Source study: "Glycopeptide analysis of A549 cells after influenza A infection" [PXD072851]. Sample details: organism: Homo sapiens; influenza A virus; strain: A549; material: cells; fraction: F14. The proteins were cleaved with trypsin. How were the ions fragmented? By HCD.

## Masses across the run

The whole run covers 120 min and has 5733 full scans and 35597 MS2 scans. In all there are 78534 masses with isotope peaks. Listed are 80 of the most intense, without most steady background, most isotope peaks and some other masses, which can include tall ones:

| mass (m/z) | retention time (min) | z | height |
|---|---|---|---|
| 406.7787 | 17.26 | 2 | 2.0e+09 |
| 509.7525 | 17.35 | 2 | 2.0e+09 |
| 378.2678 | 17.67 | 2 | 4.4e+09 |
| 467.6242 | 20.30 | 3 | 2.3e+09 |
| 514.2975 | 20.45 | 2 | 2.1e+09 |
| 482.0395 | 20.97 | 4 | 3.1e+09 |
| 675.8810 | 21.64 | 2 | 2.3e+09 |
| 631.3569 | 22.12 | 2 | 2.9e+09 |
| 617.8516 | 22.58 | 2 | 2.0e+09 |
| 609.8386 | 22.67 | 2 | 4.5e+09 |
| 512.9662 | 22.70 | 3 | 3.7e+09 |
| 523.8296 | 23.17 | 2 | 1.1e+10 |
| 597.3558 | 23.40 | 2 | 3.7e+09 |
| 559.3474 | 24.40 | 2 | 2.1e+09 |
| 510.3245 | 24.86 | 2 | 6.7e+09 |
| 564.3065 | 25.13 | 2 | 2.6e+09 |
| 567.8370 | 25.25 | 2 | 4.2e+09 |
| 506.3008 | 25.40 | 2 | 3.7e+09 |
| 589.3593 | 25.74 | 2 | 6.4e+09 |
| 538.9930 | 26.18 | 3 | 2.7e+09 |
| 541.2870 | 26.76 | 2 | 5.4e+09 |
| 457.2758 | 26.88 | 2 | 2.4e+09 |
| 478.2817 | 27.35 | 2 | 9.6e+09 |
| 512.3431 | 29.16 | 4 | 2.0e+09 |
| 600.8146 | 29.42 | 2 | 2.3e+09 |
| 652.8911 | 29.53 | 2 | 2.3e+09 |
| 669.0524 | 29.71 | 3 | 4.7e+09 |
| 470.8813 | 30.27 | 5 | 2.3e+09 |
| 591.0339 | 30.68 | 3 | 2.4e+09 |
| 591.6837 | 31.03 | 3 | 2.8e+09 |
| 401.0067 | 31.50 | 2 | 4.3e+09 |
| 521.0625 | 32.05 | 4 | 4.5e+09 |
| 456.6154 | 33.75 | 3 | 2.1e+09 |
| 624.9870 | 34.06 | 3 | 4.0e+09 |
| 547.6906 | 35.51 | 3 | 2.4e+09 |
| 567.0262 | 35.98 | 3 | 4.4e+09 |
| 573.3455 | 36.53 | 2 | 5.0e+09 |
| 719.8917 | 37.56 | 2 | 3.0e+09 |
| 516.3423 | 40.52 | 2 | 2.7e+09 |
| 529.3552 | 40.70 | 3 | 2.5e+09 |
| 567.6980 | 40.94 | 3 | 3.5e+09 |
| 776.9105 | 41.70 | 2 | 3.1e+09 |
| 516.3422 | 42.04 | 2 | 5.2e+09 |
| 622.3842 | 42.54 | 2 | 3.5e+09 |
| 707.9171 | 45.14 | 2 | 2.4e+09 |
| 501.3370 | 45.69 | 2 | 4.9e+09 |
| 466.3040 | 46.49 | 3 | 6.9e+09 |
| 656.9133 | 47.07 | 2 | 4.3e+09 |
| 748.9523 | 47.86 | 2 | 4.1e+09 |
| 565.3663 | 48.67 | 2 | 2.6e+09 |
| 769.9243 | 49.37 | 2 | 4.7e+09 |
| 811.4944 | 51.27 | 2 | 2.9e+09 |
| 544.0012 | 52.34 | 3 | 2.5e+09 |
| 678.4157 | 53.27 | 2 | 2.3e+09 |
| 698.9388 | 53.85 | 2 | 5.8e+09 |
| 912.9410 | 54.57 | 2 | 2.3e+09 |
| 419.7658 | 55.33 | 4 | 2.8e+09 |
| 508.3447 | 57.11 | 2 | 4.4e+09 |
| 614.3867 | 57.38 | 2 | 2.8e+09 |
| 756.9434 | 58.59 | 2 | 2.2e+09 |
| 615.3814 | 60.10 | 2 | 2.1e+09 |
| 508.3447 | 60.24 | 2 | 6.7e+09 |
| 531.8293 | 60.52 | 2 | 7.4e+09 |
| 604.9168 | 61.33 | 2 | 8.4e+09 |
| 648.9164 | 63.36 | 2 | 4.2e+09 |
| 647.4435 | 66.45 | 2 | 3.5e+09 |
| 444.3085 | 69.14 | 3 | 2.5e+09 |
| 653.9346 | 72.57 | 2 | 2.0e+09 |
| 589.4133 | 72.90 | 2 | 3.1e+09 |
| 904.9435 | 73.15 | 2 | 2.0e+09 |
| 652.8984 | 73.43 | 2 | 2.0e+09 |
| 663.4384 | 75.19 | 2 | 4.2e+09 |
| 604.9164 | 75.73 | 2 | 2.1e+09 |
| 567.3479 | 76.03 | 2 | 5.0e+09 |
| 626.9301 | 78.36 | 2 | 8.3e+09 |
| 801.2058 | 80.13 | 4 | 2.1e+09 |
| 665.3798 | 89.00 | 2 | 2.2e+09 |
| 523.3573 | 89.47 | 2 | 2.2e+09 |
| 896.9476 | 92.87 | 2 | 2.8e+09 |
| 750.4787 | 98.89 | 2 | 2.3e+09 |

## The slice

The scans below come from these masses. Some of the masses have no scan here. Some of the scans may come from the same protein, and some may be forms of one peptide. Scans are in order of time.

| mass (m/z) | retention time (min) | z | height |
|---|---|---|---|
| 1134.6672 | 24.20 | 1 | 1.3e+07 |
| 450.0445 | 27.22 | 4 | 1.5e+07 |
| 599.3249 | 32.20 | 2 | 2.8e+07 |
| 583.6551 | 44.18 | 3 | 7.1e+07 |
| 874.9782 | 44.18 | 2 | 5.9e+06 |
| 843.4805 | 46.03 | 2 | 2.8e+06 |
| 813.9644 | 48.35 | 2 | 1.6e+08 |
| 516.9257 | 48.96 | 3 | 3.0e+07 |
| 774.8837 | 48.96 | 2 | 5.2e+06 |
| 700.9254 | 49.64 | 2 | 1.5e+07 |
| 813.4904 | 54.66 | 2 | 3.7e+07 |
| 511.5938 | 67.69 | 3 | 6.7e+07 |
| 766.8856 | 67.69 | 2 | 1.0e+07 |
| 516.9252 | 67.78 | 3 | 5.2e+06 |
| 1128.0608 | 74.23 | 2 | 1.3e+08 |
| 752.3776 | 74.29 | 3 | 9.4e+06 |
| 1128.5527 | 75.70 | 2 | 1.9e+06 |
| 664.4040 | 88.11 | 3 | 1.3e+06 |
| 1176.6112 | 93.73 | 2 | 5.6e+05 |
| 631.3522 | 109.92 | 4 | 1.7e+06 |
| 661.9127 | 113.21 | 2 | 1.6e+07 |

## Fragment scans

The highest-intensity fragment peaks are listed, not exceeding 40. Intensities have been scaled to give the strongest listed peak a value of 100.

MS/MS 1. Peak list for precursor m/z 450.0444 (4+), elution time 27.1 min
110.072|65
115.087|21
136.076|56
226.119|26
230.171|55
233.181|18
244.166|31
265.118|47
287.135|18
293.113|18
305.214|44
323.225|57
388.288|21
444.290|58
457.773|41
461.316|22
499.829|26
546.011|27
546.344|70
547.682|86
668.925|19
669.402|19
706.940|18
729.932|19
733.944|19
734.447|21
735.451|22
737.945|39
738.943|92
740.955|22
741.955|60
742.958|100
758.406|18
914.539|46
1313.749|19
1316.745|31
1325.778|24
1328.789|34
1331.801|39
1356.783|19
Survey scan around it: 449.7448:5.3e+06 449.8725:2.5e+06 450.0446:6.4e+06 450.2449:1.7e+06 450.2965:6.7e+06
Labelled peaks:
y3(2+)	499.829
y6(2+)	668.925
b1	461.316
b5	914.539
b5(2+)	457.773
b3-NH3	669.402
whole tag	305.214
Peptide: (+304.21)-RPQIDK(+304.21)K(+304.21)
Confidence: 90%
Runners-up: none

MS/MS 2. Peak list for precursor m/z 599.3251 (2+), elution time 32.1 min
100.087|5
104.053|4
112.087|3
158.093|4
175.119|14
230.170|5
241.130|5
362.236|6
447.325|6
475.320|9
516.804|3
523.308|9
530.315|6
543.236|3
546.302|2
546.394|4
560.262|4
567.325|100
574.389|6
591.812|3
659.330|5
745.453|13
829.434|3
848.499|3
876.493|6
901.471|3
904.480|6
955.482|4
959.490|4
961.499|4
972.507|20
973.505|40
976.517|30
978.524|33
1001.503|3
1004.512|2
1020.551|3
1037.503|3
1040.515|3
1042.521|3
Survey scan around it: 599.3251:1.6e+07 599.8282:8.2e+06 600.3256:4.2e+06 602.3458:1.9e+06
Labelled peaks:
y1	175.119
b1	362.236
b2	475.320
b3	574.389
b6	745.453
b7	876.493
y1-NH3	158.093
y6-CH4SO	560.262
y7-CH4SO	659.330
a2	447.325
a3	546.394
a7	848.499
precursor-CH4SO(2+)	567.325
immonium M	104.053
immonium R-NH3	112.087
Peptide: (+304.21)-GIVGGGMM(+15.99)R
Confidence: 95%
Runners-up: none

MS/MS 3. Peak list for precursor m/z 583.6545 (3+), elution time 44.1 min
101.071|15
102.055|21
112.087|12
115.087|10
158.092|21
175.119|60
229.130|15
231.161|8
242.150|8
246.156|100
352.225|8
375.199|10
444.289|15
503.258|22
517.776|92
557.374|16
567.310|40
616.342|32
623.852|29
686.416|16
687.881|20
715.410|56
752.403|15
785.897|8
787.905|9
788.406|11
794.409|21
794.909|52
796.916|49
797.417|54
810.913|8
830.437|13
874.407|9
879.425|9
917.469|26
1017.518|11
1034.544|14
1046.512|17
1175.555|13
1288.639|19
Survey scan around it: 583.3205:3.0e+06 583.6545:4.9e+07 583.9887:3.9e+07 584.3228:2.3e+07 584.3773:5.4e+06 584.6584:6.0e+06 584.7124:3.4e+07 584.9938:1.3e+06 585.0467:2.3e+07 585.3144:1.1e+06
Labelled peaks:
y1	175.119
y2	246.156
y3	375.199
y4	503.258
y5	616.342
y6	715.410
y7	830.437
y8	917.469
y9	1046.512
y10	1175.555
y11	1288.639
b1(2+)	231.161
b3(2+)	352.225
b6	1034.544
b6(2+)	517.776
b7(2+)	567.310
b8(2+)	623.852
b9(2+)	687.881
b10(2+)	752.403
y1-NH3	158.092
y2-NH3	229.130
b2-NH3	557.374
b3-NH3	686.416
b6-NH3	1017.518
int LQ	242.150
immonium Q	101.071
immonium E	102.055
immonium R-NH3	112.087
Peptide: (+304.21)-RLEESDVLQEAR
Confidence: 99%
Runners-up: none

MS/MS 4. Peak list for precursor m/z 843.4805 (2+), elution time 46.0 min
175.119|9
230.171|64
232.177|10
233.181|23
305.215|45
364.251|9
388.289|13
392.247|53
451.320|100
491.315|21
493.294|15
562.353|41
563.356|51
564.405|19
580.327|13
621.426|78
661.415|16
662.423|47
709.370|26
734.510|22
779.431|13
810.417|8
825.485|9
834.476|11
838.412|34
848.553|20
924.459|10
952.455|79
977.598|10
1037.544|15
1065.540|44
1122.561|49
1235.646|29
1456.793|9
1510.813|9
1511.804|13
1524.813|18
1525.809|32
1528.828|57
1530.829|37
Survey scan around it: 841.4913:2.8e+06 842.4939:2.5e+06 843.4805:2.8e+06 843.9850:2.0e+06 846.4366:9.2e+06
Labelled peaks:
y1	451.320
y2	564.405
y3	621.426
y4	734.510
y5	848.553
y6	977.598
b1	392.247
b2	493.294
b3	580.327
b4	709.370
b5	838.412
b6	952.455
b7	1065.540
b8	1122.561
b9	1235.646
a1	364.251
a5	810.417
a6	924.459
a7	1037.544
precursor-H2O(2+)	834.476
whole tag	305.215
Peptide: (+304.21)-STSEENIGIK(+304.21)
Confidence: 99%
Runners-up: none

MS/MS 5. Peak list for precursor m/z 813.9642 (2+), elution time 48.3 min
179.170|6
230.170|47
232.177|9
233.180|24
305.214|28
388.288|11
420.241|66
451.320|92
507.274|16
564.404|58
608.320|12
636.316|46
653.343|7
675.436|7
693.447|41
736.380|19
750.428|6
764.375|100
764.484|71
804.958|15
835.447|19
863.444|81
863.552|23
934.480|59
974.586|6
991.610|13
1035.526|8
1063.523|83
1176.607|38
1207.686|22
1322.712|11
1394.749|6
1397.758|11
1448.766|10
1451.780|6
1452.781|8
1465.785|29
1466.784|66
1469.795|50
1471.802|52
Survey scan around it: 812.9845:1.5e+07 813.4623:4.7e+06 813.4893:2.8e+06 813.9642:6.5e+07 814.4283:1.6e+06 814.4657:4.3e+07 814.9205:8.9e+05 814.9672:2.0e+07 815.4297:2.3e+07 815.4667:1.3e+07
Labelled peaks:
y1	451.320
y2	564.404
y3	693.447
y4	764.484
y5	863.552
y6	991.610
y8	1207.686
b1	420.241
b2	507.274
b3	636.316
b4	764.375
b5	863.444
b6	934.480
b7	1063.523
b8	1176.607
y3-H2O	675.436
y6-NH3	974.586
a3	608.320
a4	736.380
a5	835.447
a7	1035.526
precursor-H2O(2+)	804.958
whole tag	305.214
Peptide: (+304.21)-DSEQVAELK(+304.21)
Confidence: 99%
Runners-up: none

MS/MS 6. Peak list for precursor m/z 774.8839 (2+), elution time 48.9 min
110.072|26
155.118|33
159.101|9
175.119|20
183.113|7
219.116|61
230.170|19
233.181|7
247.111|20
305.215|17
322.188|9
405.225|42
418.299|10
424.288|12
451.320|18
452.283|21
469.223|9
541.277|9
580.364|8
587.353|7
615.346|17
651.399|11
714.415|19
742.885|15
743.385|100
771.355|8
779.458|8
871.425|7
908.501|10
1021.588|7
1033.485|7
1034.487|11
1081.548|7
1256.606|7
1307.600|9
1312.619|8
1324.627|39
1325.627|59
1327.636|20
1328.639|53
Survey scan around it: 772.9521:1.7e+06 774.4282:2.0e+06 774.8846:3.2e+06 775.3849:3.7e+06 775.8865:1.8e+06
Labelled peaks:
y1	175.119
y2	322.188
y3	469.223
b1	452.283
b2	615.346
b3	714.415
y3-CH4SO	405.225
y6-CH4SO	771.355
y8-CH4SO	1033.485
a1	424.288
a2	587.353
precursor-CH4SO(2+)	742.885
immonium H	110.072
whole tag	305.215
Peptide: (+304.21)-FYVHNDM(+15.99)FR
Confidence: 99%
Runners-up: none

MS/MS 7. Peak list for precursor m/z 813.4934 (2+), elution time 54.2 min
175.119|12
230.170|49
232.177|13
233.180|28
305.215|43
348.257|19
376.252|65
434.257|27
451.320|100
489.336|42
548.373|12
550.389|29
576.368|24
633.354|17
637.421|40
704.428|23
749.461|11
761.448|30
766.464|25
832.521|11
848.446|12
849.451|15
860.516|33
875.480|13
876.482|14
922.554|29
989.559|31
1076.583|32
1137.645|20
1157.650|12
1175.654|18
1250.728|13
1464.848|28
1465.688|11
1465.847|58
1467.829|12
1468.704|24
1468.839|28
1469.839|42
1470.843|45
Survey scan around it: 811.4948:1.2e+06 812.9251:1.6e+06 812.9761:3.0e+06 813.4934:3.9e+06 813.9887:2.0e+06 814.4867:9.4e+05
Labelled peaks:
y1	451.320
y2	550.389
y3	637.421
y4	766.464
y6	922.554
y8	1137.645
y9	1250.728
b1	376.252
b2	489.336
b3	576.368
b4	704.428
b5	761.448
b6	860.516
b7	989.559
b8	1076.583
b9	1175.654
b9-H2O	1157.650
a1	348.257
a3	548.373
a6	832.521
whole tag	305.215
Peptide: (+304.21)-ALSQGVESVK(+304.21)
Confidence: 99%
Runners-up: none

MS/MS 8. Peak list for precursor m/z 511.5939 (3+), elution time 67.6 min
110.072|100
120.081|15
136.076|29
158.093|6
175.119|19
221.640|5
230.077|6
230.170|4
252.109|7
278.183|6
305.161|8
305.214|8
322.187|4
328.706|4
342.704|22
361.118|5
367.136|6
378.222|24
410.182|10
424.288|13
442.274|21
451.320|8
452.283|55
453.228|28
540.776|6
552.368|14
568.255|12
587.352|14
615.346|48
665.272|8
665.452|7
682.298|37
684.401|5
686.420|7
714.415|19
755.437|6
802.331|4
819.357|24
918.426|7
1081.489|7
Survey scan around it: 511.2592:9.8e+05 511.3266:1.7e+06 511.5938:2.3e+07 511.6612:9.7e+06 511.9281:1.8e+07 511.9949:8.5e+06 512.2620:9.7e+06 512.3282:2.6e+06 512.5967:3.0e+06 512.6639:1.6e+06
Relative to scan 6, this peptide measures about 15.99 Da lighter. Recurring here: that scan's b1, b2, b3, y1 and y2. Shifted by that mass: scan 6's y3 to 453.228.
Labelled peaks:
y1	175.119
y2	322.187
y3	453.228
y4	568.255
y5	682.298
y6	819.357
y6(2+)	410.182
y7	918.426
y8	1081.489
b1	452.283
b2	615.346
b3	714.415
b6(2+)	540.776
y1-NH3	158.093
y2-NH3	305.161
y5-NH3	665.272
y6-NH3	802.331
a1	424.288
a2	587.352
a3	686.420
int ND	230.077
int HN	252.109
int NDM	361.118
int HND	367.136
immonium H	110.072
immonium F	120.081
immonium Y	136.076
whole tag	305.214
Peptide: (+304.21)-FYVHNDMFR
Confidence: 99%
Runners-up: none

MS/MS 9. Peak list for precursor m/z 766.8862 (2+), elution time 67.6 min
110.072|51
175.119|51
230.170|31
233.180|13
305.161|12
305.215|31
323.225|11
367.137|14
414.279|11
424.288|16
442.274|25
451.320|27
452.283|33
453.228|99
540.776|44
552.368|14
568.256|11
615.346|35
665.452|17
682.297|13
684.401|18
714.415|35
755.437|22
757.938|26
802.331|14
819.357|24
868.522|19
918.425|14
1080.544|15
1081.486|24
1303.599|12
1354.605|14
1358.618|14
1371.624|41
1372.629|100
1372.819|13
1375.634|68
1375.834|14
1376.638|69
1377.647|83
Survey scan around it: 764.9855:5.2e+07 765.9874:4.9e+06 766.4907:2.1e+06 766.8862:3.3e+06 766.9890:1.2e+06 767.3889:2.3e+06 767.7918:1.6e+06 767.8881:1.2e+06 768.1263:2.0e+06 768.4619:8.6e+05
The same neutral mass as scan 8, in a different charge state and at about the same time. The peaks in common include that scan's b6(2+), y1, y3, y4, y5, y6, y7 and y8.
Labelled peaks:
y1	175.119
y3	453.228
y4	568.256
y5	682.297
y6	819.357
y7	918.425
y8	1081.486
b1	452.283
b2	615.346
b3	714.415
b6	1080.544
b6(2+)	540.776
y2-NH3	305.161
y6-NH3	802.331
a1	424.288
int HND	367.137
immonium H	110.072
whole tag	305.215
Peptide: (+304.21)-FYVHNDMFR
Confidence: 99%
Runners-up: none

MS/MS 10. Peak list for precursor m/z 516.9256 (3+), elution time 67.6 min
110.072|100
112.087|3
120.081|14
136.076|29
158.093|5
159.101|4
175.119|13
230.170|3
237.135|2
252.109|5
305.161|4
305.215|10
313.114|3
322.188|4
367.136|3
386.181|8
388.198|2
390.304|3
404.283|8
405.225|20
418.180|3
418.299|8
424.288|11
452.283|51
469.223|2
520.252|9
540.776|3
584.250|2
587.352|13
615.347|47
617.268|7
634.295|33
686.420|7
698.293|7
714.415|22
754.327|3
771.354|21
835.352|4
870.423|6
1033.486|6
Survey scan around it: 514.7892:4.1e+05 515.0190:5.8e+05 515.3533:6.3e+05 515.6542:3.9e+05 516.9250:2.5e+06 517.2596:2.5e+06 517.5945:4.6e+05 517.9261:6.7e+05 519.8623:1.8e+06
The same neutral mass as scan 6, at another charge, but 19 min later. The peaks in common include that scan's b1, b2, b3, y1, y2 and y3.
Labelled peaks:
y1	175.119
y2	322.188
y3	469.223
y4	584.250
y5	698.293
y6	835.352
y6(2+)	418.180
b1	452.283
b2	615.347
b3	714.415
b6(2+)	540.776
y1-NH3	158.093
y2-NH3	305.161
y3-CH4SO	405.225
y4-CH4SO	520.252
y5-CH4SO	634.295
y6-CH4SO	771.354
y6-CH4SO(2+)	386.181
y7-CH4SO	870.423
y8-CH4SO	1033.486
a1	424.288
a2	587.352
a3	686.420
int VH	237.135
int HN	252.109
int HND	367.136
immonium H	110.072
immonium R-NH3	112.087
immonium F	120.081
immonium Y	136.076
whole tag	305.215
Peptide: (+304.21)-FYVHNDM(+15.99)FR
Confidence: 99%
Runners-up: none

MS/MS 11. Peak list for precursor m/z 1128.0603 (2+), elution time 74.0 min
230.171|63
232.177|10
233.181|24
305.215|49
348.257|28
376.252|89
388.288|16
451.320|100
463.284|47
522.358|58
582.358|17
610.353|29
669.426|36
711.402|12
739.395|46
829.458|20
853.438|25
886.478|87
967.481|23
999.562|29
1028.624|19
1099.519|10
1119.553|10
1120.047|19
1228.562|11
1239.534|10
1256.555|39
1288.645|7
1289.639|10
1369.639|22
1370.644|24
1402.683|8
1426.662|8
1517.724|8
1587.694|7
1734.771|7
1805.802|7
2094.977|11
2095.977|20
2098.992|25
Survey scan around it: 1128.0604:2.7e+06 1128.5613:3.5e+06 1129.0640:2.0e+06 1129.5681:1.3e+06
Labelled peaks:
y1	451.320
y2	522.358
y3	669.426
y4	829.458
y5	886.478
y6	999.562
y8	1288.645
y9	1402.683
b1	376.252
b2	463.284
b3	610.353
b4	739.395
b5	853.438
b6	967.481
b8	1256.555
b9	1369.639
b10	1426.662
b8-NH3	1239.534
a1	348.257
a3	582.358
a4	711.402
a8	1228.562
precursor-NH3(2+)	1119.553
whole tag	305.215
precursor-NH3(2+) 13C	1120.047
y8 13C	1289.639
b9 13C	1370.644
Peptide: (+304.21)-ASFENNC(+57.02)EIGC(+57.02)FAK(+304.21)
Confidence: 99%
Runners-up: none

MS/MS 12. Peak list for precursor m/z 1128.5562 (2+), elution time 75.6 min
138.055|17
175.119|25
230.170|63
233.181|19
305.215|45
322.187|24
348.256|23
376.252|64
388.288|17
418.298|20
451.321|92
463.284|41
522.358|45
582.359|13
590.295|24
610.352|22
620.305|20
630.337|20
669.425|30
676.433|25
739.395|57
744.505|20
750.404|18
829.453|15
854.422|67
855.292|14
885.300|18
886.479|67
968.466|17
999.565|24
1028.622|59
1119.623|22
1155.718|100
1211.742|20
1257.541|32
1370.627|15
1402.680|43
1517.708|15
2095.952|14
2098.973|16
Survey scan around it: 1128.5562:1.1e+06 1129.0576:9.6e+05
Compared with scan 11, the neutral mass is about 0.99 Da heavier. The peaks in common include scan 11's b4, y1, y2, y3, y4, y5, y6 and y9. Moved by the same mass: that scan's b5 to 854.422, b6 to 968.466, b8 to 1257.541, b9 to 1370.627.
Labelled peaks:
y1	451.321
y2	522.358
y3	669.425
y4	829.453
y5	886.479
y6	999.565
y9	1402.680
y10	1517.708
b1	376.252
b2	463.284
b3	610.352
b4	739.395
b5	854.422
b6	968.466
b8	1257.541
b9	1370.627
a1	348.256
a3	582.359
whole tag	305.215
Peptide: (+304.21)-ASFEN(+0.98)NC(+57.02)EIGC(+57.02)FAK(+304.21)
Confidence: 99%
Runners-up: none

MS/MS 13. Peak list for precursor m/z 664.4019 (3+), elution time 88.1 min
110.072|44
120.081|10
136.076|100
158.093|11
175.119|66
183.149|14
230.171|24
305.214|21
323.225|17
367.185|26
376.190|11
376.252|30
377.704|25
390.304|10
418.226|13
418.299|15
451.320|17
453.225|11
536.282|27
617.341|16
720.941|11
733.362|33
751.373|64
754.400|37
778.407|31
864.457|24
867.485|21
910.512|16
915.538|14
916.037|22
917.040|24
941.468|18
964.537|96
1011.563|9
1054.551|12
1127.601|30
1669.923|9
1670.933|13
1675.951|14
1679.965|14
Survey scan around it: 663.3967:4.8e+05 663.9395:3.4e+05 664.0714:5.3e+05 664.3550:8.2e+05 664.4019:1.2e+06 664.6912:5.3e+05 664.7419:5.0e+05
Labelled peaks:
y1	175.119
y8	1011.563
b1	418.299
b7(2+)	720.941
y1-NH3	158.093
a1	390.304
immonium Y	136.076
whole tag	305.214
Peptide: (+304.21)-LK(+304.21)ELYGQVLYR as its M+1 isotope
Confidence: 55%
Runners-up: none

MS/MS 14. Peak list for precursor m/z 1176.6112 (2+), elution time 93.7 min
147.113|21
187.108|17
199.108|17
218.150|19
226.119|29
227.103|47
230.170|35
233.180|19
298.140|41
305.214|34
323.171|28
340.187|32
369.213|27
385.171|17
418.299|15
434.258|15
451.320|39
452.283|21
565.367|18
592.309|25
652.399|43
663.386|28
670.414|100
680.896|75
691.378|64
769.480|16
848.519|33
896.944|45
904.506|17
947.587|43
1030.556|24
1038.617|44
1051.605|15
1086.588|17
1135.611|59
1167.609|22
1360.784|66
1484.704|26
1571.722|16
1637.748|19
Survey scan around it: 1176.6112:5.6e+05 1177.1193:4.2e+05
Labelled peaks: none
Peptide: none found

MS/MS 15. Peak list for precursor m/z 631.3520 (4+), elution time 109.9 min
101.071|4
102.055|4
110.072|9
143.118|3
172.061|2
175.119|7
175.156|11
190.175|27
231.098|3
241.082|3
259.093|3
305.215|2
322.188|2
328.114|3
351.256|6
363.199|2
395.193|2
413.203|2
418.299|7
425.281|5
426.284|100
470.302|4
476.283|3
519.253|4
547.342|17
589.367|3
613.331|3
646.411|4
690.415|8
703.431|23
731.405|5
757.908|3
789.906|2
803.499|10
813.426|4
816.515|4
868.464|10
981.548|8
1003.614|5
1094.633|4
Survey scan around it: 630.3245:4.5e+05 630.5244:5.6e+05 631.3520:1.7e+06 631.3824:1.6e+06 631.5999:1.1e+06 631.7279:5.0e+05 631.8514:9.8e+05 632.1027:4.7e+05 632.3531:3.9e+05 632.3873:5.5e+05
Labelled peaks:
y1	175.119
y4	519.253
y6	731.405
y7	868.464
y8	981.548
y9	1094.633
y13(2+)	789.906
b1	418.299
b2	547.342
b3	646.411
b4	703.431
b5	816.515
y13-CH4SO(2+)	757.908
immonium Q	101.071
immonium E	102.055
immonium H	110.072
whole tag	305.215
Peptide: (+304.21)-LEVGIQAM(+15.99)EHLIHVLQTDR
Confidence: 99%
Runners-up: none

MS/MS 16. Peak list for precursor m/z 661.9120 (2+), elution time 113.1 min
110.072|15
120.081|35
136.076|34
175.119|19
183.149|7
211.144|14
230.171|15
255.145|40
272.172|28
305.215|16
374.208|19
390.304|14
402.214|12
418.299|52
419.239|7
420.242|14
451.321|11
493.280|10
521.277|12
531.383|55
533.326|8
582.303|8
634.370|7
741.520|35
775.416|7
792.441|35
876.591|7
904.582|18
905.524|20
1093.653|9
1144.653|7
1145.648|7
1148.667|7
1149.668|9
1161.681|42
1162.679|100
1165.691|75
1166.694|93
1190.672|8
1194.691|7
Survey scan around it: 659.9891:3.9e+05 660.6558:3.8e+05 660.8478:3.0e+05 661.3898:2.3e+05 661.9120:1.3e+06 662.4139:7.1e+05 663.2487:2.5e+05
Labelled peaks:
y1	175.119
y2	272.172
y3	419.239
y4	582.303
y6	792.441
y7	905.524
b1	418.299
b2	531.383
b4	741.520
b5	904.582
y2-NH3	255.145
y3-NH3	402.214
y6-NH3	775.416
a1	390.304
a5	876.591
int LP-CO	183.149
int LP	211.144
int PLY	374.208
int PLYF	521.277
immonium F	120.081
immonium Y	136.076
whole tag	305.215
Peptide: (+304.21)-LLPLYFPR
Confidence: 99%
Runners-up: none

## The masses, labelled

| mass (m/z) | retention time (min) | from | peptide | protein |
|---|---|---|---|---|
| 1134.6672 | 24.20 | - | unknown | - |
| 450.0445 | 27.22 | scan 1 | (+304.21)-RPQIDK(+304.21)K(+304.21) | TMX2 |
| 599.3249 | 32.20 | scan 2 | (+304.21)-GIVGGGMM(+15.99)R | G3BP2 |
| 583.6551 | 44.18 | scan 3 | (+304.21)-RLEESDVLQEAR | TIMM44 |
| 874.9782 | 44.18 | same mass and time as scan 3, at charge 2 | (+304.21)-RLEESDVLQEAR | TIMM44 |
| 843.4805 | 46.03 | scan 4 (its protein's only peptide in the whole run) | (+304.21)-STSEENIGIK(+304.21) | GLMN (rests on one peptide) |
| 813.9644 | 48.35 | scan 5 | (+304.21)-DSEQVAELK(+304.21) | USO1 |
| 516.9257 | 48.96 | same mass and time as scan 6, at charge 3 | (+304.21)-FYVHNDM(+15.99)FR | G3BP2 |
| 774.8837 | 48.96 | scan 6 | (+304.21)-FYVHNDM(+15.99)FR | G3BP2 |
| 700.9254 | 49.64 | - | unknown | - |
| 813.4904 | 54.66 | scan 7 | (+304.21)-ALSQGVESVK(+304.21) | TIMM44 |
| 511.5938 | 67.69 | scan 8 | (+304.21)-FYVHNDMFR | G3BP2 |
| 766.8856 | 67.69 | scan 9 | (+304.21)-FYVHNDMFR | G3BP2 |
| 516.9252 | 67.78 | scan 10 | (+304.21)-FYVHNDM(+15.99)FR | G3BP2 |
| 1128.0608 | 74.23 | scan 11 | (+304.21)-ASFENNC(+57.02)EIGC(+57.02)FAK(+304.21) | EIF6 |
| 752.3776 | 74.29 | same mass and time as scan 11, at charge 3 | (+304.21)-ASFENNC(+57.02)EIGC(+57.02)FAK(+304.21) | EIF6 |
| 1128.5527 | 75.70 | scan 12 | (+304.21)-ASFEN(+0.98)NC(+57.02)EIGC(+57.02)FAK(+304.21) | EIF6 |
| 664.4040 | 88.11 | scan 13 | (+304.21)-LK(+304.21)ELYGQVLYR as its M+1 isotope (uncertain) | SRP72, if the peptide is right |
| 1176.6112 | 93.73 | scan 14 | unknown | - |
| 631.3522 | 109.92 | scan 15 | (+304.21)-LEVGIQAM(+15.99)EHLIHVLQTDR | USO1 |
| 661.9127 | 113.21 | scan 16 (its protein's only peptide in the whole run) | (+304.21)-LLPLYFPR | GDAP2 (rests on one peptide) |

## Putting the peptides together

- Scans 2, 6, 8, 9 and 10: 2 peptides of Ras GTPase-activating protein-binding protein 2 (G3BP2, Q9UN86). These scans cover residues 124-132 and 439-447 of its 482 residues.
- Scans 3 and 7: 2 peptides of Mitochondrial import inner membrane translocase subunit TIM44 (TIMM44, O43615). These scans cover residues 90-101 and 178-187 of its 452 residues.
- Scans 5 and 15: 2 peptides of General vesicular transport factor p115 (USO1, O60763). These scans cover residues 55-73 and 783-791 of its 962 residues.